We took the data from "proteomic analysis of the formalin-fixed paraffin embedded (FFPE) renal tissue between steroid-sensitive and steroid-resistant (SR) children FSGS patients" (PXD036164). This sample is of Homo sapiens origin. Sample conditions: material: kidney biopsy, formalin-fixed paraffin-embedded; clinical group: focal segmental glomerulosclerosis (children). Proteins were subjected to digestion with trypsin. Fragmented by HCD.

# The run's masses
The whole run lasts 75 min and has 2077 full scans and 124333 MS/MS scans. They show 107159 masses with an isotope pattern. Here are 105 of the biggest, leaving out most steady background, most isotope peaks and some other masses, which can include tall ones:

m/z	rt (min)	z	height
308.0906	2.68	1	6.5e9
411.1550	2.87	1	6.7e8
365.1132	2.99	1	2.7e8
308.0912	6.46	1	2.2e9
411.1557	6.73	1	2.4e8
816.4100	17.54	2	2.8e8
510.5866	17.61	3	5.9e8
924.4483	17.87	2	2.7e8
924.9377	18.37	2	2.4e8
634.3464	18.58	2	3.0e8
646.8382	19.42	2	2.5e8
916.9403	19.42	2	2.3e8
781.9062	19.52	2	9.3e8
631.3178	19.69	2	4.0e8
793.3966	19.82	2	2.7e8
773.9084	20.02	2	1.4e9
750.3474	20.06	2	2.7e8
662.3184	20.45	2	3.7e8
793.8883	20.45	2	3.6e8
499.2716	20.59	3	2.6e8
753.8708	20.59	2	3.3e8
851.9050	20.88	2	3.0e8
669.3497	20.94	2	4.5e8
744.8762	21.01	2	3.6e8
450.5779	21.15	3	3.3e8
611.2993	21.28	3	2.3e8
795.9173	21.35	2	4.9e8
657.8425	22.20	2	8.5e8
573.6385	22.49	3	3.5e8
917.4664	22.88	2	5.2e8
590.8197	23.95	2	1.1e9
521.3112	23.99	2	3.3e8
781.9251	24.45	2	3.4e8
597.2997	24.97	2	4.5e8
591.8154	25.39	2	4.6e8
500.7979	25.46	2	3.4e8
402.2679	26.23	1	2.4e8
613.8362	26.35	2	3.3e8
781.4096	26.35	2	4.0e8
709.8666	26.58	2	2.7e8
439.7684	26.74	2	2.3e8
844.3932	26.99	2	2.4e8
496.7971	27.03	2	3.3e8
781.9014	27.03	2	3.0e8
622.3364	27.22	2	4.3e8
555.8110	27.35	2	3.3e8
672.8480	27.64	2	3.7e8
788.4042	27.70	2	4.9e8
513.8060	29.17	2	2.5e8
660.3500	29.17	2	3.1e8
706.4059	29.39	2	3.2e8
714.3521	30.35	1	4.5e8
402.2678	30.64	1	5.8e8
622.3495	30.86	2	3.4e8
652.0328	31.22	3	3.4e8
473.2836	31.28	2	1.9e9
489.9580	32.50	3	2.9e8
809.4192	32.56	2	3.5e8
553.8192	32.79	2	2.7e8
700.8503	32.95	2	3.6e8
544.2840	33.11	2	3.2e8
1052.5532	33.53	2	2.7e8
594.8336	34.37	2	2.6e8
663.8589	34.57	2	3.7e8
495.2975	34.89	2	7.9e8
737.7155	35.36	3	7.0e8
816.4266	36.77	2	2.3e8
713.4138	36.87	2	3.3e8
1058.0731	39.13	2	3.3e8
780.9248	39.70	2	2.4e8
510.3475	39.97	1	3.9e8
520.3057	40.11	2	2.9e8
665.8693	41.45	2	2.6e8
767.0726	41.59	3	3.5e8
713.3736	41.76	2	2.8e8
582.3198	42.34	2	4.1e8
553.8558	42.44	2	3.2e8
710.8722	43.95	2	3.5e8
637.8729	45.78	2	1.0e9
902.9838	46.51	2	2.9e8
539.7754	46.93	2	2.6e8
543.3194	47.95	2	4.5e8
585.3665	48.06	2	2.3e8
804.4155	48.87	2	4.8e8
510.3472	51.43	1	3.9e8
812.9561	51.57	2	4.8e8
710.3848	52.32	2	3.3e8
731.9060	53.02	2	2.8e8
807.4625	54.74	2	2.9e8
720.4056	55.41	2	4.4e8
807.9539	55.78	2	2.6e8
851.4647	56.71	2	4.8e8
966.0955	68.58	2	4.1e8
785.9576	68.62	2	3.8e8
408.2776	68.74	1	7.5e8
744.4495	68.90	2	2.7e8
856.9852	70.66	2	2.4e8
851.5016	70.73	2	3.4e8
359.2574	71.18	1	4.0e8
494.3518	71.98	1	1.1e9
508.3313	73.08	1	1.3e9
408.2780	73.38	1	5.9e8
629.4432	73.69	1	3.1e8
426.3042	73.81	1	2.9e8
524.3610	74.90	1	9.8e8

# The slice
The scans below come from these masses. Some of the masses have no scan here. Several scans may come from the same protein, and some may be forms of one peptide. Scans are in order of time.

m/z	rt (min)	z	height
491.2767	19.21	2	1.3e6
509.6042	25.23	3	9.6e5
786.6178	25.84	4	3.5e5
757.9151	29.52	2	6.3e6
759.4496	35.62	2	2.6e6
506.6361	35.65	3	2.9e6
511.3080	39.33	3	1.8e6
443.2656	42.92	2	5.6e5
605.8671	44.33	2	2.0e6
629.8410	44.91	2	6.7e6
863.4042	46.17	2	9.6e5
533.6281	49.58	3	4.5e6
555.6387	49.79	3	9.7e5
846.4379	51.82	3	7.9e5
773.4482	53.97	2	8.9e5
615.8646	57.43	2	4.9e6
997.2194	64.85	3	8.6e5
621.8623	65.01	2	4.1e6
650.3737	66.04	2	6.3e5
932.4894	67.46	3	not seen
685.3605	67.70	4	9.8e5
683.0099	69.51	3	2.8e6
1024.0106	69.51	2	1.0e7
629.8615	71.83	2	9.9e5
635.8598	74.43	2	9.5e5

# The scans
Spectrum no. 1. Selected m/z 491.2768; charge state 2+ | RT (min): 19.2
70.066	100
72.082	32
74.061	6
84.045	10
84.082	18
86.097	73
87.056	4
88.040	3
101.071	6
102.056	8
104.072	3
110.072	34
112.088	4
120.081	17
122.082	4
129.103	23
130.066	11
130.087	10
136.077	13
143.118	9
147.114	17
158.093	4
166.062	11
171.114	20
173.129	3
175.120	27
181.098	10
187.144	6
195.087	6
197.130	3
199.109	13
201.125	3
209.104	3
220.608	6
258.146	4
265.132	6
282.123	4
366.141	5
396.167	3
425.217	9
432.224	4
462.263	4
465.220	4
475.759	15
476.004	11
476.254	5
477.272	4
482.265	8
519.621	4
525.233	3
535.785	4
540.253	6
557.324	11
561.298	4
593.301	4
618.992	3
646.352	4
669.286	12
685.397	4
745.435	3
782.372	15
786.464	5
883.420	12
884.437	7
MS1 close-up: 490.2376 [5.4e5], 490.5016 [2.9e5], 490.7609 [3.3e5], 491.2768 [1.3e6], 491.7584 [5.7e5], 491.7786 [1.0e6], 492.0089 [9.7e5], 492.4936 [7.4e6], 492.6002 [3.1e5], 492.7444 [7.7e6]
Potential peptides: unassigned

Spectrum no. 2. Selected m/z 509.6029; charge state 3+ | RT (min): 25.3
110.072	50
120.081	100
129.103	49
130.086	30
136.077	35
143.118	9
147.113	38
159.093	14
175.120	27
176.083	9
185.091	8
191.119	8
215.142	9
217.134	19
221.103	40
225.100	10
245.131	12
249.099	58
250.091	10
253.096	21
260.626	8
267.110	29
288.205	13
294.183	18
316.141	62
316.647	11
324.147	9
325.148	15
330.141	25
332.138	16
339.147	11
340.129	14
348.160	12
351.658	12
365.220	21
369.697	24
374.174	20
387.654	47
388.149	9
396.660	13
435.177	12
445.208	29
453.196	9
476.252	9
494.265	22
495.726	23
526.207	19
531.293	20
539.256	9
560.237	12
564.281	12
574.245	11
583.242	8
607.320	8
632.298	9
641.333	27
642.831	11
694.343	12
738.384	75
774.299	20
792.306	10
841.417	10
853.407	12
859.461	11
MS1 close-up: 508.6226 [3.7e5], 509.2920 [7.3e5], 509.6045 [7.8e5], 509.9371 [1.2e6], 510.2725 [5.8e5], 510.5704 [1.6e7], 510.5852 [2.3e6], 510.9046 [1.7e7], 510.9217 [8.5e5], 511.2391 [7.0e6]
Potential peptides: no confident match

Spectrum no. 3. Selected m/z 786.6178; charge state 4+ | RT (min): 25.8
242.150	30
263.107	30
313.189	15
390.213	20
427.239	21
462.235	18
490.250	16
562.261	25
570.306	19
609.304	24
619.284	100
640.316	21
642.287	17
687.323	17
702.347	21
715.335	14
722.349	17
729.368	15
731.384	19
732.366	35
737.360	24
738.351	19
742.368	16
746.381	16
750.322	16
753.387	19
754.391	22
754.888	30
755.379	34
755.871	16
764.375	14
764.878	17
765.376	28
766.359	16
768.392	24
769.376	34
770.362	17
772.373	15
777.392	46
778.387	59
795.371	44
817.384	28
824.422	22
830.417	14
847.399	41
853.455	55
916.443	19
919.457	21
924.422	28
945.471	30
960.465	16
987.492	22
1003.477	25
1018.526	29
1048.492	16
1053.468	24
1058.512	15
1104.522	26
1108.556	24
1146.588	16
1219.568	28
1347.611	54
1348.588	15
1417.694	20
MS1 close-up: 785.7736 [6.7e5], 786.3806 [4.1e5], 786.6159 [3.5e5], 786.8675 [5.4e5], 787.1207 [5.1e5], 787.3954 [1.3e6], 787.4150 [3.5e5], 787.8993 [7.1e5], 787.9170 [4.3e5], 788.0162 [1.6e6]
Potential peptides:
- LQAALDDEEAGGRP(ox)AMEPGN(deam)GSLDLGGDSAGR 0.35
- LQAALDDEEAGGRPAM(ox)EPGN(deam)GSLDLGGDSAGR 0.30
- LQAALDDEEAGGRPAMEP(ox)GN(deam)GSLDLGGDSAGR 0.15
- something unlisted 0.20
The peaks do not settle the modification site.
Marked peaks for the first candidate: y(7) (619.284), y(9) (847.399), y(8) (732.366), b(2) (242.150), y(13) (1219.568), y(12) (1104.522), y(6) (562.261), y(4) (390.213), y(15)(2+) (687.323), y(10) (960.465), b(15)(2+) (755.871), b(3) (313.189), y(8)-17 (715.335)

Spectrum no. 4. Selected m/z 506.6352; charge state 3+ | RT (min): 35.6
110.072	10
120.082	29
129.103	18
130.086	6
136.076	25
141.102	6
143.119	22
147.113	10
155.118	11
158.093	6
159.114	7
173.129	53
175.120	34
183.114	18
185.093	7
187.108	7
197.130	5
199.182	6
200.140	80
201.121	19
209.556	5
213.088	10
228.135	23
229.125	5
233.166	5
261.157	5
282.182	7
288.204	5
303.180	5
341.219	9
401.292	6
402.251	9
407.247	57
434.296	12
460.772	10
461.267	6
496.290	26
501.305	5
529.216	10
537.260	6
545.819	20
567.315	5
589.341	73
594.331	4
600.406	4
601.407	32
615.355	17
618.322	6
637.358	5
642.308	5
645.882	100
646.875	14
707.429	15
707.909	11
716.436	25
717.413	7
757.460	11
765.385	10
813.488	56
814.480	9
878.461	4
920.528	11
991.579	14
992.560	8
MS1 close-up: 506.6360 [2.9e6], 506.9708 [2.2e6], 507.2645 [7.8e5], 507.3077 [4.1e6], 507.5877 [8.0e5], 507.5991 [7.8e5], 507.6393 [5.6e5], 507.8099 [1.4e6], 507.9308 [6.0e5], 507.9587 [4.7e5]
Potential peptides:
- NLLSVAYKNVIGAR 0.99
Marked peaks: y(12)(2+) (645.882), a(2) (200.140), y(11)(2+) (589.341), y(1) (175.120), y(9)(2+) (496.290), immonium Y (136.076), b(2) (228.135), y(10)(2+) (545.819), y(9) (991.579), y(8) (920.528), y(8)(2+) (460.772), b(3) (341.219), int SV (187.108), int SV-28 (159.114), y(1)-17 (158.093), y(3) (303.180)

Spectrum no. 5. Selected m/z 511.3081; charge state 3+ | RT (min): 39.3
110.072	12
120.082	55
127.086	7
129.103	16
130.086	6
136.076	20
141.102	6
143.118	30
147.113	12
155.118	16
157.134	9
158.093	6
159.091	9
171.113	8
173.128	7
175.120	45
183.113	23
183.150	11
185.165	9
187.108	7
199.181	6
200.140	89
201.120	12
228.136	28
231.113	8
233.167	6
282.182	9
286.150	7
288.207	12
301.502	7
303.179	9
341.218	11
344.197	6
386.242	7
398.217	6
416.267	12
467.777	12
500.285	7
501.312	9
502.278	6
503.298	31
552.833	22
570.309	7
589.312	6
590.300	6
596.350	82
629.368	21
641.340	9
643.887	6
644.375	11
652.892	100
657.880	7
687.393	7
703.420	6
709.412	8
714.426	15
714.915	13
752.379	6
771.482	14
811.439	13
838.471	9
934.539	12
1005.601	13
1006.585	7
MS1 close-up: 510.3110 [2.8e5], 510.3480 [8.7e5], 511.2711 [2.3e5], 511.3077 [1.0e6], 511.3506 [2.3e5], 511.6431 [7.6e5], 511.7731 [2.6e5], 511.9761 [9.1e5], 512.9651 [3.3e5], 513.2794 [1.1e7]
Compared with scan 4, this peptide measures about 14.02 Da heavier. Recurring here: that scan's b(2), b(3), y(1) and y(3). Shifted by that mass, divided by the ion's charge: that scan's y(8) to 934.539, y(8)(2+) to 467.777, y(9) to 1005.601, y(9)(2+) to 503.298, y(10)(2+) to 552.833.
Potential peptides:
- NLLSVAYK(me)NVIGAR 0.90
Marked peaks: y(12)(2+) (652.892), a(2) (200.140), y(11)(2+) (596.350), y(1) (175.120), y(9)(2+) (503.298), int VA-28 (143.118), b(2) (228.136), y(10)(2+) (552.833), y(6) (629.368), immonium Y (136.076), y(7) (771.482), y(9) (1005.601), y(4) (416.267), y(8) (934.539), y(8)(2+) (467.777), b(3) (341.218), y(12)-17(2+) (644.375), y(3) (303.179), int VA (171.113), b(9)-18(2+) (500.285), y(7)(2+) (386.242), y(3)-17 (286.150), int SV (187.108), y(1)-17 (158.093), b(12)(2+) (643.887)

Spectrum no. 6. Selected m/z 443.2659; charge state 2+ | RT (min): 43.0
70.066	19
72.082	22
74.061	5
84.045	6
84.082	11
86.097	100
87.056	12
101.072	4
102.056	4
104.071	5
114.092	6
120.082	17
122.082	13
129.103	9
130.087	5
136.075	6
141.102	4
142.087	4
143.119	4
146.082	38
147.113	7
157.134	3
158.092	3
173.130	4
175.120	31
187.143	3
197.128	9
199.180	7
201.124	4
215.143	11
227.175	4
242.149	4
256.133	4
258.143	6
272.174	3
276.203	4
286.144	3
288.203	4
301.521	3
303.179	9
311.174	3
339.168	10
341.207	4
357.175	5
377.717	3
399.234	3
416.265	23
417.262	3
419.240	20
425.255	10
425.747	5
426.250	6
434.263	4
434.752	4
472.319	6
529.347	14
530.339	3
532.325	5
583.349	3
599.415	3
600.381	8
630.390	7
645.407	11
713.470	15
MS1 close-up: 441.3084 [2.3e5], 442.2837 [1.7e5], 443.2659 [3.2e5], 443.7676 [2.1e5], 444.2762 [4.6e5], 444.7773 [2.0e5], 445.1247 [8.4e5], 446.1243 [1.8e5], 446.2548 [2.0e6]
Potential peptides:
- (fo)-LNTLLQR 0.90
Marked peaks: immonium L/I (86.097), y(1) (175.120), y(3) (416.265), y(4) (529.347), immonium N (87.056), b(3)-18 (339.168), y(2) (303.179), y(5) (630.390), immonium Q-17 (84.045), a(1) (114.092), immonium T (74.061), b(3) (357.175), parent-18(2+) (434.263), b(2) (256.133), immonium Q (101.072), parent-17(2+) (434.752), b(1) (142.087), y(1)-17 (158.092), y(3)-17 (399.234), b(5) (583.349)

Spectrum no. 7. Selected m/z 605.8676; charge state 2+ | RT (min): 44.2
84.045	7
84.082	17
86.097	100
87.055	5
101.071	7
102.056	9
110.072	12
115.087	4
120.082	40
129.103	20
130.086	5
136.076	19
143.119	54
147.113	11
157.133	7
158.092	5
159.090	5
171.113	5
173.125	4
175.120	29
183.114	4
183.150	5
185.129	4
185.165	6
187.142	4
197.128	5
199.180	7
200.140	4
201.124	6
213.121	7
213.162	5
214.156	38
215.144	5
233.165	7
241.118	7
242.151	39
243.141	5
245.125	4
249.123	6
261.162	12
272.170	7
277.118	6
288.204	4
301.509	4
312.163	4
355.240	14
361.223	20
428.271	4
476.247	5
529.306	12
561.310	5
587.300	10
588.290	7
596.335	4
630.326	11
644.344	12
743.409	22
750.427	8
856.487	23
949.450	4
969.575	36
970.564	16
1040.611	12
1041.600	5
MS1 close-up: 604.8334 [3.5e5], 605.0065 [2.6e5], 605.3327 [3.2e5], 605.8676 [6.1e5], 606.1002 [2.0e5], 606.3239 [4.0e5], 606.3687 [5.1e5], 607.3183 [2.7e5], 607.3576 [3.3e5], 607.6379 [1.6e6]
Potential peptides:
- (cam)-LALLVDTVGPR 0.85
- something unlisted 0.15
Marked peaks: immonium L/I (86.097), a(1) (143.119), b(2) (242.151), a(2) (214.156), y(9) (969.575), y(1) (175.120), y(8) (856.487), y(7) (743.409), b(3) (355.240), y(10) (1040.611), y(5) (529.306), y(6) (644.344), y(2) (272.170), int AL-28 (157.133), int TV (201.124), int LV-28 (185.165), int LV (213.162), y(1)-17 (158.092), b(1) (171.113), int TV-18 (183.114), y(3)-17 (312.163), int AL (185.129)

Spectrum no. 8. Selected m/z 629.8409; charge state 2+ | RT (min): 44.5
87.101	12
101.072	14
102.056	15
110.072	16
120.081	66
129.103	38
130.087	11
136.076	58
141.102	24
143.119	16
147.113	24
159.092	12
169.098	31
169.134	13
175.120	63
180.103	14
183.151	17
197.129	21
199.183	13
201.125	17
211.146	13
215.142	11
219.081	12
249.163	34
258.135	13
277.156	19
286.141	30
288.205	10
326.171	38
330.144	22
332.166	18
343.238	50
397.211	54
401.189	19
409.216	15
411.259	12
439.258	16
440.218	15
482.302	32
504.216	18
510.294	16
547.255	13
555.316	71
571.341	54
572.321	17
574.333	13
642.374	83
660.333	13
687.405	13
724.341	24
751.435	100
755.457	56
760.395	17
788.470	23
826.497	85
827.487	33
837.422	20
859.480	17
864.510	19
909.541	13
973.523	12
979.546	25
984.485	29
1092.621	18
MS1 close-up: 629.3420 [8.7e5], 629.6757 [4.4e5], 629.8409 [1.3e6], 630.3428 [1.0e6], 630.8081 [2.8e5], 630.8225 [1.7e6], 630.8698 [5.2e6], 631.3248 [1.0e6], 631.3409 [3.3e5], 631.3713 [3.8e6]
Potential peptides:
- GDIM(ox)AIAPWIR 0.99
Marked peaks: y(7) (826.497), y(5) (642.374), y(1) (175.120), y(6) (755.457), y(4) (571.341), b(3) (286.141), b(5) (504.216), int IM(ox)A (332.166), b(5)-64 (440.218), y(8)-64 (909.541), immonium W (159.092), y(8) (973.523), y(2) (288.205)

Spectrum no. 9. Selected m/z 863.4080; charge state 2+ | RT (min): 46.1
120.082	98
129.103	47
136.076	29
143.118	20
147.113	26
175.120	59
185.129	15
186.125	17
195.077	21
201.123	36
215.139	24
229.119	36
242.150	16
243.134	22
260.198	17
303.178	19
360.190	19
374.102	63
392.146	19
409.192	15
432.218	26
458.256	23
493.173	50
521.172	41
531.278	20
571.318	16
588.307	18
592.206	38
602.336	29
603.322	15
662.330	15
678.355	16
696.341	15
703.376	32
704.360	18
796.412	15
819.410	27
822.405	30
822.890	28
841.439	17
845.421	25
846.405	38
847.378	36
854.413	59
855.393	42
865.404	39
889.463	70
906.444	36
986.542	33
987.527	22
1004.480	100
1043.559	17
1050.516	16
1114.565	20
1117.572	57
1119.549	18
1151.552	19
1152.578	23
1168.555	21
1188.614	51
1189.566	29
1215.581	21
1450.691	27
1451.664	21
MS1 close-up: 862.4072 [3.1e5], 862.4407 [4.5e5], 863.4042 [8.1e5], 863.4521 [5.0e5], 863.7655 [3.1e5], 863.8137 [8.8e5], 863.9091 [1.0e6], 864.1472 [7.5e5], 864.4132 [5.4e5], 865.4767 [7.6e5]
Potential peptides:
- QM(ox)DFAIDWTAVEAGR 0.99
Marked peaks: y(9) (1004.480), immonium F (120.082), y(8) (889.463), b(3)-17 (374.102), y(1) (175.120), y(10) (1117.572), y(11) (1188.614), b(4)-17 (521.172), b(5)-17 (592.206), y(7) (703.376), y(6) (602.336), y(13) (1450.691), y(4) (432.218), y(5) (531.278), y(3) (303.178)

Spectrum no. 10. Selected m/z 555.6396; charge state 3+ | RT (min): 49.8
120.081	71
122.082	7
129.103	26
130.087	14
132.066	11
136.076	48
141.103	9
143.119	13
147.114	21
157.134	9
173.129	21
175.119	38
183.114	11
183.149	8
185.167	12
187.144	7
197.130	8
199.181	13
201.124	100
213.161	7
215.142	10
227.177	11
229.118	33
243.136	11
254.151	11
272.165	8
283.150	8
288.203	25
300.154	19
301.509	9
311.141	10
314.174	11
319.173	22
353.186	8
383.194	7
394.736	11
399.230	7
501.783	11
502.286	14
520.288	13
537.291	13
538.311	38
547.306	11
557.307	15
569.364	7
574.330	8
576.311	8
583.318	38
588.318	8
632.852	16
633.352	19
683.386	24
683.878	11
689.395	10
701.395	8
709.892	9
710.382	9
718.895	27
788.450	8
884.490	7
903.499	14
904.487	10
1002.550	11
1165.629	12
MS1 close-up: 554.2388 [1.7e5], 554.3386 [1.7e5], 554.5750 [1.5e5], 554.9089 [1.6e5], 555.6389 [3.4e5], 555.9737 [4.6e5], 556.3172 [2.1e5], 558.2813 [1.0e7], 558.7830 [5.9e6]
Potential peptides:
- DLATVYVDVLK(me)DSGR 0.75
- DLATVYVDVLKD(me)SGR 0.15
The peaks do not settle the modification site.
Marked peaks for the first candidate: a(2) (201.124), immonium Y (136.076), y(10)(2+) (583.318), y(1) (175.119), b(2) (229.118), y(13)(2+) (718.895), y(3) (319.173), y(11)(2+)+i (633.352), b(3) (300.154), y(11)(2+) (632.852), y(8) (903.499), y(9)(2+)+i (502.286), int VL-28 (185.167), y(10) (1165.629), y(9)(2+) (501.783), y(7)(2+) (394.736), y(9) (1002.550), y(6) (689.395), y(13)-17(2+) (710.382), y(13)-18(2+) (709.892), y(5) (576.311), y(7) (788.450), a(3) (272.165), int VL (213.161), b(4)-18 (383.194)

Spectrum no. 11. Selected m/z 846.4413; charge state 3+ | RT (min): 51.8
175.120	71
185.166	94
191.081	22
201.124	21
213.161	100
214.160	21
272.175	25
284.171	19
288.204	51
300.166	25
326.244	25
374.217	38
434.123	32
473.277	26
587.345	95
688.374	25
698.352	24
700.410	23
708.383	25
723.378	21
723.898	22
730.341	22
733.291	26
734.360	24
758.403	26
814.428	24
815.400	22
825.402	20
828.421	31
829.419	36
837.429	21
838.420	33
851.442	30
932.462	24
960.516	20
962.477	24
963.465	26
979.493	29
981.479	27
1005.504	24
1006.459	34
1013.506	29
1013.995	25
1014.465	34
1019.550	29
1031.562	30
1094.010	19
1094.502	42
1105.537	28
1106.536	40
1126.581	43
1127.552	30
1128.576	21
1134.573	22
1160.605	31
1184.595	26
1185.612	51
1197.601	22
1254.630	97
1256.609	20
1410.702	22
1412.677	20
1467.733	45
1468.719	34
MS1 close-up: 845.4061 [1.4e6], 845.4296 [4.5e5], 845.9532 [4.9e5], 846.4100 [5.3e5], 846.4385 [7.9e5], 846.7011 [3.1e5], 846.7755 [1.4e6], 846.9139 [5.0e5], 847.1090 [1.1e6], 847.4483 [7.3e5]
Potential peptides:
- LVLWTAEEQGGVGAFQYYQLHK 0.99
Marked peaks: b(2) (213.161), y(10) (1254.630), a(2) (185.166), y(13) (1467.733), y(8) (1126.581), y(19)(2+) (1106.536), y(6) (851.442), b(10) (1127.552), y(7) (979.493), y(18)(2+) (1013.506), b(11) (1184.595), b(3) (326.244), y(5) (688.374), y(13)(2+) (734.360), y(7)-17 (962.477), y(9) (1197.601), y(12) (1410.702), y(2) (284.171)

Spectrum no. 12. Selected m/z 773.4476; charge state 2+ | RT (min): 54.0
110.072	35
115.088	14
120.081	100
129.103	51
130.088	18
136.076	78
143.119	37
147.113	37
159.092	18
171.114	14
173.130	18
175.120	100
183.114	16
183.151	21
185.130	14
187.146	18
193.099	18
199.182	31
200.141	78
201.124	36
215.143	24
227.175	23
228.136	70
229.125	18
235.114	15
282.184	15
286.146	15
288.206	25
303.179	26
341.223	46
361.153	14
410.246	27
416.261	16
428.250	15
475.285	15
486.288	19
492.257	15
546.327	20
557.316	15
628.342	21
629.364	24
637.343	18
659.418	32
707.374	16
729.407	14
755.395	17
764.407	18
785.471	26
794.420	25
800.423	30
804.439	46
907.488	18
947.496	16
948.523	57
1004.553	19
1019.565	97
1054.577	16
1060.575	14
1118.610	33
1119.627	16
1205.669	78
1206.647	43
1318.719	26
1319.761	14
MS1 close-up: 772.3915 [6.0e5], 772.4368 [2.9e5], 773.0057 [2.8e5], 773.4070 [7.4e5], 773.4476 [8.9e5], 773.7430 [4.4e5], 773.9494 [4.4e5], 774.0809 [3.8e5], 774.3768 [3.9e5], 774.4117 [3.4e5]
Relative to scan 4, this peptide measures about 28.00 Da heavier. Shared peaks include scan 4's b(2), b(3), y(1) and y(3). Moved by the same mass: that scan's y(8) to 948.523, y(9) to 1019.565.
Potential peptides:
- NLLSVAYK(fo)NVIGAR 0.90
Marked peaks: y(1) (175.120), y(9) (1019.565), a(2) (200.141), y(11) (1205.669), immonium Y (136.076), b(2) (228.136), y(8) (948.523), b(3) (341.223), int VA-28 (143.119), int LS (201.124), y(10) (1118.610), int LL-28 (199.182), b(4)-18 (410.246), y(3) (303.179), y(7) (785.471), y(6) (629.364), int LL (227.175), int LS-28 (173.130), y(2)-17 (229.125), int LS-18 (183.114), y(4) (416.261), b(4) (428.250), y(3)-17 (286.146), int VA (171.114)

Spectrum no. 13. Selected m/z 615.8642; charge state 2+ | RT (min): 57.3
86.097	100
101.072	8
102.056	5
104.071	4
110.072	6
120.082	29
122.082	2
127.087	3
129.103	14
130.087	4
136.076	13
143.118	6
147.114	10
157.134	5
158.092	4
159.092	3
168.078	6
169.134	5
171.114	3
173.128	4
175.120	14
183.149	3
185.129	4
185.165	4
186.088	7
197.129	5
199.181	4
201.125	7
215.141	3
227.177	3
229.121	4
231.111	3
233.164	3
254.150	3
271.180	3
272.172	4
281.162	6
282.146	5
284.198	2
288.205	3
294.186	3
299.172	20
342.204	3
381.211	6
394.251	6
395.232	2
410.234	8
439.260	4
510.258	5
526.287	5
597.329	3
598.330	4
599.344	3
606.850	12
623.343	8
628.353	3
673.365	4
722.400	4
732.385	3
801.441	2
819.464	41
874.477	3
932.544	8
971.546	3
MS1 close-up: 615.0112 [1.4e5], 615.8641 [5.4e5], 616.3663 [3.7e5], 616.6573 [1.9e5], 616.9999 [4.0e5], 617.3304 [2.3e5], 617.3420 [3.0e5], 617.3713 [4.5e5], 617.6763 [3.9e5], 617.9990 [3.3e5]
Potential peptides:
- QGLLPVLESFK 0.99
Marked peaks: immonium L/I (86.097), y(7) (819.464), immonium F (120.082), b(3) (299.172), y(1)-18 (129.103), parent-18(2+) (606.850), y(1) (147.114), a(1) (101.072), y(8) (932.544), y(5) (623.343), y(7)(2+) (410.234), b(2) (186.088), int GL-28 (143.118), b(4)-18 (394.251), y(3) (381.211), b(2)-18 (168.078), b(3)-18 (281.162), int PVLES (526.287), immonium E (102.056), int PV-28 (169.134), int PV (197.129), y(4) (510.258), b(3)-17 (282.146), y(1)-17 (130.087), y(6) (722.400), int LL-28 (199.181), a(2) (158.092), y(2) (294.186), int VLE (342.204), int LL (227.177), int GL (171.114), a(3) (271.180), y(7)-18 (801.441), b(4)-17 (395.232), int GLL (284.198)

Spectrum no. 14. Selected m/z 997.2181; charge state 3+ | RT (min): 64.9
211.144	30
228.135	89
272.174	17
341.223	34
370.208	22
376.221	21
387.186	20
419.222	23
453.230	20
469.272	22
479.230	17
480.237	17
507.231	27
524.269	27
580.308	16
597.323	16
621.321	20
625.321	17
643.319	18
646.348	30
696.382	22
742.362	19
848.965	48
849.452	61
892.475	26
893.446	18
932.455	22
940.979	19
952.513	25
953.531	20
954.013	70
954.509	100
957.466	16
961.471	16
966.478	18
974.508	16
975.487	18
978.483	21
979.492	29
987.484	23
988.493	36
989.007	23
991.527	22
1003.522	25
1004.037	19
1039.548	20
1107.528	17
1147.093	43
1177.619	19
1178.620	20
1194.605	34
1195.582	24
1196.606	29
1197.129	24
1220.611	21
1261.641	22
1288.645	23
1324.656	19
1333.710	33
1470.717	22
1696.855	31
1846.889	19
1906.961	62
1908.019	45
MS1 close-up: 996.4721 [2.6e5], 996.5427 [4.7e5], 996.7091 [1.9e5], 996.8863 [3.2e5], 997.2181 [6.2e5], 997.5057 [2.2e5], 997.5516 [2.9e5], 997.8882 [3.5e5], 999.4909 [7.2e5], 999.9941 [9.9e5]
Potential peptides: no reliable match

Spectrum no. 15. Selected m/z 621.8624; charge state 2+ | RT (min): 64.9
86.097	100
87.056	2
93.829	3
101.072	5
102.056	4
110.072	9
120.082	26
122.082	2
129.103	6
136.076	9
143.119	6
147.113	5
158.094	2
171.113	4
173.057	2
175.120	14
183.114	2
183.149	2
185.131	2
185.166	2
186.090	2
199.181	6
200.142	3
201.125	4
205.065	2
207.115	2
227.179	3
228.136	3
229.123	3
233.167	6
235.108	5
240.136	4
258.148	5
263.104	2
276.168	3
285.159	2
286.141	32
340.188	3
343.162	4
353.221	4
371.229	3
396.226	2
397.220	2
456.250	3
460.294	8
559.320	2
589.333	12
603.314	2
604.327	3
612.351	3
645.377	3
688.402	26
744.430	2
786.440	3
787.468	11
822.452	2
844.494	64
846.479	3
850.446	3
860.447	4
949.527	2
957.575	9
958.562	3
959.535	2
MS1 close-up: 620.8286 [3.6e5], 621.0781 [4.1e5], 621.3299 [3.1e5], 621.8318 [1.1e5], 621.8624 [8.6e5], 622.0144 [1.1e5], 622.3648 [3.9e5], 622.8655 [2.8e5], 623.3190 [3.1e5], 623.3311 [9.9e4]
Potential peptides:
- GDLIGVVEALTR 0.99
Marked peaks: immonium L/I (86.097), y(8) (844.494), b(3) (286.141), y(6) (688.402), y(1) (175.120), y(5) (589.333), y(7) (787.468), y(9) (957.575), y(4) (460.294), int LI-28 (199.181), int IG-28 (143.119), a(3) (258.148), immonium E (102.056), int IG (171.113), int LI (227.179), b(5) (456.250), y(2) (276.168), b(2) (173.057), y(1)-17 (158.094), int AL (185.131)

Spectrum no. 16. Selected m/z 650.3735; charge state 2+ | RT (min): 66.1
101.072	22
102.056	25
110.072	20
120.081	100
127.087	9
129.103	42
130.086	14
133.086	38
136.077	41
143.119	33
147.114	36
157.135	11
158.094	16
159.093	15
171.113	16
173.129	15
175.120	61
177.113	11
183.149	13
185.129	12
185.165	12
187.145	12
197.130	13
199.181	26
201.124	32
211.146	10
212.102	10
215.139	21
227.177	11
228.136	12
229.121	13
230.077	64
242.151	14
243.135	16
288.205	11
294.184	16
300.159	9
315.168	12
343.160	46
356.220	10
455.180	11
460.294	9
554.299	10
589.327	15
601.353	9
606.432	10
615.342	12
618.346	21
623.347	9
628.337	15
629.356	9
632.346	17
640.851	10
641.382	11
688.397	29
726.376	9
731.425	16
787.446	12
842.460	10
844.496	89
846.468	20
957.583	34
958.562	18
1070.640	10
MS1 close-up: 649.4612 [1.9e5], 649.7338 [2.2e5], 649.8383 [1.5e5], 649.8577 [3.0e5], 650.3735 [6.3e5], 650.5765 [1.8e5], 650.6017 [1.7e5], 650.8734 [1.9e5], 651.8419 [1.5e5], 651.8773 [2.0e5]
Relative to scan 15, this peptide measures about 57.02 Da heavier. The peaks in common include scan 15's y(1), y(4), y(5), y(6), y(8) and y(9). Shifted by that mass: that scan's b(2) to 230.077, b(3) to 343.160.
Potential peptides:
- (cam)-GDLIGVVEALTR 0.65
- GD(cam)LIGVVEALTR 0.05
- something unlisted 0.30
The peaks do not settle the modification site.
Marked peaks for the first candidate: y(8) (844.496), b(2) (230.077), y(1) (175.120), b(3) (343.160), y(9) (957.583), y(6) (688.397), immonium E (102.056), y(1)-17 (158.094), y(5) (589.327), a(3) (315.168), y(10) (1070.640), y(4) (460.294)

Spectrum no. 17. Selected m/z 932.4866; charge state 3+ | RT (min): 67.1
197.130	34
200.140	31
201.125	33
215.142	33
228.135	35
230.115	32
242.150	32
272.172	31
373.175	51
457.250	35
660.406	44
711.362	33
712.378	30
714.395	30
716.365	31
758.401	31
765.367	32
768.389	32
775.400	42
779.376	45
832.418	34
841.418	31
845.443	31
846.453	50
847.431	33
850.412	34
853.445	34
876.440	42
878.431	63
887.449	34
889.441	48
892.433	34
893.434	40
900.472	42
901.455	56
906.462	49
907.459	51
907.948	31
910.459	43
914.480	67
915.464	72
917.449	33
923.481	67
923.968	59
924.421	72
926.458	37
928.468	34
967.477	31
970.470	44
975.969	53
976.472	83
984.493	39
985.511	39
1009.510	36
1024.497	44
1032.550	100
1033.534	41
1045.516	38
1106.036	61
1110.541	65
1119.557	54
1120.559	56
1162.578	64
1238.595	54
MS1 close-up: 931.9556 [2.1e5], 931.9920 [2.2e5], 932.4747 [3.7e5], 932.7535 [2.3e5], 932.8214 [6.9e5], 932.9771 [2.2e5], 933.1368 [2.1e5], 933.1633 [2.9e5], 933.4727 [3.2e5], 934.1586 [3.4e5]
Potential peptides:
- ETAAVIFLH(cam)GLGDTGHSWADALSTIR 0.35
- something unlisted 0.65
Marked peaks: y(9) (1032.550), y(18)(2+)+i (976.472), y(21)(2+) (1162.578), y(20)(2+) (1106.036), y(10)+i (1120.559), y(10) (1119.557), y(18)(2+) (975.969), b(4) (373.175), y(8) (846.453), y(6) (660.406), parent-18(3+) (926.458), int GLG (228.135), y(16)(2+) (850.412), y(14)(2+) (765.367), int AAV (242.150), y(7)-17 (758.401), y(16)-18(2+) (841.418), y(18)-17(2+) (967.477), b(7)-18 (714.395)

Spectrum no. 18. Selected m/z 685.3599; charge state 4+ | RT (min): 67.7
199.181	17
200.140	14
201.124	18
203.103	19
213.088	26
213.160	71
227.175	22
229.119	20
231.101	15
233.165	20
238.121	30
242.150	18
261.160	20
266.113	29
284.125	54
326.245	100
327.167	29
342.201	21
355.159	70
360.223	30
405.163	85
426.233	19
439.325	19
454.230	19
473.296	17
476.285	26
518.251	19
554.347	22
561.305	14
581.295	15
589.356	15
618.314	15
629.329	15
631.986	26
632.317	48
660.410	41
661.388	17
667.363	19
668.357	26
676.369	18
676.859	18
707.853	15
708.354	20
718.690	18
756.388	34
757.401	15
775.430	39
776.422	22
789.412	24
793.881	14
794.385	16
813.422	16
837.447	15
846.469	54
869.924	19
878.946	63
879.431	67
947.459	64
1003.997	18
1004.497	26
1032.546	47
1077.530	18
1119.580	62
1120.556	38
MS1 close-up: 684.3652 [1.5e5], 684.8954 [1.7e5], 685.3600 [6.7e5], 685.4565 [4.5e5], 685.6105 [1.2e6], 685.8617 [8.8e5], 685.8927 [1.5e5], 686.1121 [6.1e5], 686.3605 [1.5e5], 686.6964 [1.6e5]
Potential peptides:
- ETAAVIFLHGLGDTGHSWADALSTIR 0.99
Marked peaks: int VI (213.160), b(4)-18 (355.159), y(18)(2+) (947.459), y(17)(2+) (878.946), y(10) (1119.580), y(8) (846.469), b(3)-18 (284.125), y(18)(3+)+i (632.317), y(9) (1032.546), y(6) (660.410), y(7) (775.430), y(21)(3+) (756.388), b(2)-18 (213.088), y(4) (476.285), y(18)(3+) (631.986), y(19)(2+)+i (1004.497), y(22)(3+) (789.412), y(13)(2+)+i (708.354), int IF (261.160), int IF-28 (233.165), b(5)-18 (454.230), a(2) (203.103), y(17)-18(2+) (869.924), int AAV (242.150), y(19)(2+) (1003.997), int LS (201.124), y(20)(3+) (718.690), y(20)(2+) (1077.530), y(15)(2+)+i (794.385), y(13)(2+) (707.853), y(5) (589.356), b(2) (231.101), y(15)(2+) (793.881)

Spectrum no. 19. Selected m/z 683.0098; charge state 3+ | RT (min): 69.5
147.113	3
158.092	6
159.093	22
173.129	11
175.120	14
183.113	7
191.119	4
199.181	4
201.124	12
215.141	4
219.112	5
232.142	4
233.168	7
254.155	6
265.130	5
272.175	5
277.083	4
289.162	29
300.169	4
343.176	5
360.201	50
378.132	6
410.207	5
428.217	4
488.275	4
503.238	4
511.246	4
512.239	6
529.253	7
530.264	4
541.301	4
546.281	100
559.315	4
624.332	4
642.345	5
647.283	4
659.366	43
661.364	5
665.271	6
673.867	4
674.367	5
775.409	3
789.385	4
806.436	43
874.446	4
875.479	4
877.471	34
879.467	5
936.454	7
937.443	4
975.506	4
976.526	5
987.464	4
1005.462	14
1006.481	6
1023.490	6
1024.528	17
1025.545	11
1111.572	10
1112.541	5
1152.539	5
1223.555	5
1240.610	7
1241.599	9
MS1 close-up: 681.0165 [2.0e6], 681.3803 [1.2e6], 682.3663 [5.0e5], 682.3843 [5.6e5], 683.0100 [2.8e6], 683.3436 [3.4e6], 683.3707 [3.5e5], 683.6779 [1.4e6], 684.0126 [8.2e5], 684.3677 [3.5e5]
Potential peptides:
- LSASSLTM(ox)ESFAFLWAGGR 0.99
Marked peaks: y(5) (546.281), y(4) (360.201), y(6) (659.366), y(7) (806.436), y(8) (877.471), y(3) (289.162), immonium W (159.093), y(9) (1024.528), y(1) (175.120), b(10)-18 (1005.462), b(2) (201.124), a(2) (173.129), y(10) (1111.572), b(2)-18 (183.113), y(5)-17 (529.253), y(11) (1240.610), b(3)-18 (254.155), y(1)-17 (158.092), int TM(ox)E (378.132), y(4)-17 (343.176), b(12)-18 (1223.555), y(5)-17(2+) (265.130), b(7)-18 (642.345), b(11)-18 (1152.539), int FA (219.112), int LW-28 (272.175), int FA-28 (191.119), b(5)-18 (428.217), b(8)-18 (789.385), int LW (300.169), b(6)-18 (541.301), b(6) (559.315), y(2) (232.142), int LT (215.141)

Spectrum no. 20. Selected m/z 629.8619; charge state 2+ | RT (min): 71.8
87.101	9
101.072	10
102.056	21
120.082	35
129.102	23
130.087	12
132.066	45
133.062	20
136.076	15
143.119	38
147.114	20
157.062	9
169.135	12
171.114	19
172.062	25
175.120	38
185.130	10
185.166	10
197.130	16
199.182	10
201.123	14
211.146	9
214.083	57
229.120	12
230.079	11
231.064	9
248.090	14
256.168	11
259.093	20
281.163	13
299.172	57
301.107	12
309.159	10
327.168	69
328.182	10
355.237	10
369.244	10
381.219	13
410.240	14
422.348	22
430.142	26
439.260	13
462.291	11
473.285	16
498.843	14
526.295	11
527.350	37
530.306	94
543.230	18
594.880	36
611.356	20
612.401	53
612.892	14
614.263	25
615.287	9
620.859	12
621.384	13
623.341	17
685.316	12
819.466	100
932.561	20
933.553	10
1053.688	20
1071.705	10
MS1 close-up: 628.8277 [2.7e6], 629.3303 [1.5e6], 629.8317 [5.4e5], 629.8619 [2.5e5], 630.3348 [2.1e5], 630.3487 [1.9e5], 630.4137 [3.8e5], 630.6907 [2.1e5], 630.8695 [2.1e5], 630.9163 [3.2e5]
Relative to scan 13, the neutral mass is about 28.00 Da heavier. The peaks in common include that scan's y(1), y(3), y(5), y(7), y(7)(2+) and y(8). Moved by the same mass: scan 13's b(2) to 214.083, b(3) to 327.168.
Potential peptides:
- (fo)-QGLLPVLESFK 0.90
Marked peaks: y(7) (819.466), b(3) (327.168), b(2) (214.083), a(3) (299.172), immonium F (120.082), y(1)-18 (129.102), immonium E (102.056), y(1) (147.114), y(8) (932.561), y(5) (623.341), y(7)(2+) (410.240), int PVLE (439.260), y(3) (381.219), y(1)-17 (130.087), parent-18(2+) (620.859), int PVLES (526.295), immonium Q (101.072), b(3)-18 (309.159), b(1) (157.062)

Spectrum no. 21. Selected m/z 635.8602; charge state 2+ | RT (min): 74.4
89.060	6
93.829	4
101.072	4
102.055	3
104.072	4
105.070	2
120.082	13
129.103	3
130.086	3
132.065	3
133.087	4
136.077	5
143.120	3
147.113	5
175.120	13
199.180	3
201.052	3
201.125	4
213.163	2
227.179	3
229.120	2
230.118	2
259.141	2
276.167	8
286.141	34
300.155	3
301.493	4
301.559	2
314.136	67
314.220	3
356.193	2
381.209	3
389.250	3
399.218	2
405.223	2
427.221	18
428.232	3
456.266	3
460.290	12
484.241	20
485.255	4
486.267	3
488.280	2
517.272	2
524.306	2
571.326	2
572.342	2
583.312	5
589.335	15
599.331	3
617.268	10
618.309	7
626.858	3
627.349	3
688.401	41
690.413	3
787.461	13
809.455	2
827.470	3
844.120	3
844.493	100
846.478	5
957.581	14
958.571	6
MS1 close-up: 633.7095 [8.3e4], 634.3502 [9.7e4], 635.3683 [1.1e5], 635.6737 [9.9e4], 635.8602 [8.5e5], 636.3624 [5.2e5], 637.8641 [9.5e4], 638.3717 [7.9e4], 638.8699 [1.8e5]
Relative to scan 15, this peptide measures about 28.00 Da heavier. Shared peaks include that scan's y(1), y(2), y(4), y(5), y(6), y(7), y(8) and y(9). Moved by the same mass: that scan's b(2) to 201.052, b(3) to 314.136, b(5) to 484.241.
Potential peptides:
- (fo)-GDLIGVVEALTR 0.90
Marked peaks: y(8) (844.493), b(3) (314.136), y(6) (688.401), a(3) (286.141), b(5) (484.241), b(4) (427.221), y(5) (589.335), y(9) (957.581), y(1) (175.120), y(7) (787.461), y(4) (460.290), y(2) (276.167), b(6) (583.312), int DL-28 (201.125), int VEA (300.155), y(3) (389.250), y(8)-17 (827.470), parent-17(2+) (627.349), immonium E (102.055), parent-18(2+) (626.858), b(2) (201.052), int DL (229.120), y(2)-17 (259.141), y(5)-18 (571.326)

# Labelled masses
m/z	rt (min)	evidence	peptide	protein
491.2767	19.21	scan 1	no label	-
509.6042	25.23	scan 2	no label	-
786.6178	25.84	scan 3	LQAALDDEEAGGRP(ox)AMEPGN(deam)GSLDLGGDSAGR (site uncertain)	HNRNPU
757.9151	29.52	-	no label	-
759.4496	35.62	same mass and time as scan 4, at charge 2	NLLSVAYKNVIGAR	YWHAE
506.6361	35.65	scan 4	NLLSVAYKNVIGAR	YWHAE
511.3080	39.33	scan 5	NLLSVAYK(me)NVIGAR	YWHAE
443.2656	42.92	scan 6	(fo)-LNTLLQR	HNRNPU (or a close relative)
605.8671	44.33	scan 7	(cam)-LALLVDTVGPR	CPQ
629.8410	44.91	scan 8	GDIM(ox)AIAPWIR	SLC23A1
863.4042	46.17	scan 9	QM(ox)DFAIDWTAVEAGR	PNPLA6
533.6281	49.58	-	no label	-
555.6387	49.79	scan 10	DLATVYVDVLK(me)DSGR (site uncertain)	APOA1
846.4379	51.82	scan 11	LVLWTAEEQGGVGAFQYYQLHK	CPQ
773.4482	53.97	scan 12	NLLSVAYK(fo)NVIGAR	YWHAE
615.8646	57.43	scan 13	QGLLPVLESFK	APOA1
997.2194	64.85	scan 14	no label	-
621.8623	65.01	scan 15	GDLIGVVEALTR	PNPLA6
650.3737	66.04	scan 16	(cam)-GDLIGVVEALTR (uncertain)	PNPLA6, if the peptide is right
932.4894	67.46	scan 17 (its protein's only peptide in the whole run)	ETAAVIFLH(cam)GLGDTGHSWADALSTIR (only a guess)	LYPLA2, if the peptide is right (rests on one peptide)
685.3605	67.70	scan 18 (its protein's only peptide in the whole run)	ETAAVIFLHGLGDTGHSWADALSTIR	LYPLA2 (rests on one peptide)
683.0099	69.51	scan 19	LSASSLTM(ox)ESFAFLWAGGR	HNRNPU
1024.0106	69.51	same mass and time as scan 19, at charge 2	LSASSLTM(ox)ESFAFLWAGGR	HNRNPU
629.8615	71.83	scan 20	(fo)-QGLLPVLESFK	APOA1
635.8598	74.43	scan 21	(fo)-GDLIGVVEALTR	PNPLA6

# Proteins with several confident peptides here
- Scans 3, 6 and 19: 3 peptides of Heterogeneous nuclear ribonucleoprotein U (HNRNPU, Q00839). These scans cover residues 38-69, 306-324 and 552-558 of its 825 residues. 1 of the peptides could also come from a close relative.
- Scans 7 and 11: 2 peptides of Carboxypeptidase Q (CPQ, Q9Y646). These scans cover residues 67-77 and 330-351 of its 472 residues.
- Scans 9, 15 and 21: 2 peptides of Patatin-like phospholipase domain-containing protein 6 (PNPLA6, Q8IY17). These scans cover residues 640-654 and 694-705 of its 1375 residues. Scan 16 may belong here too.
- Scans 10, 13 and 20: 2 peptides of Apolipoprotein A-I (APOA1, P02647). These scans cover residues 37-51 and 240-250 of its 267 residues.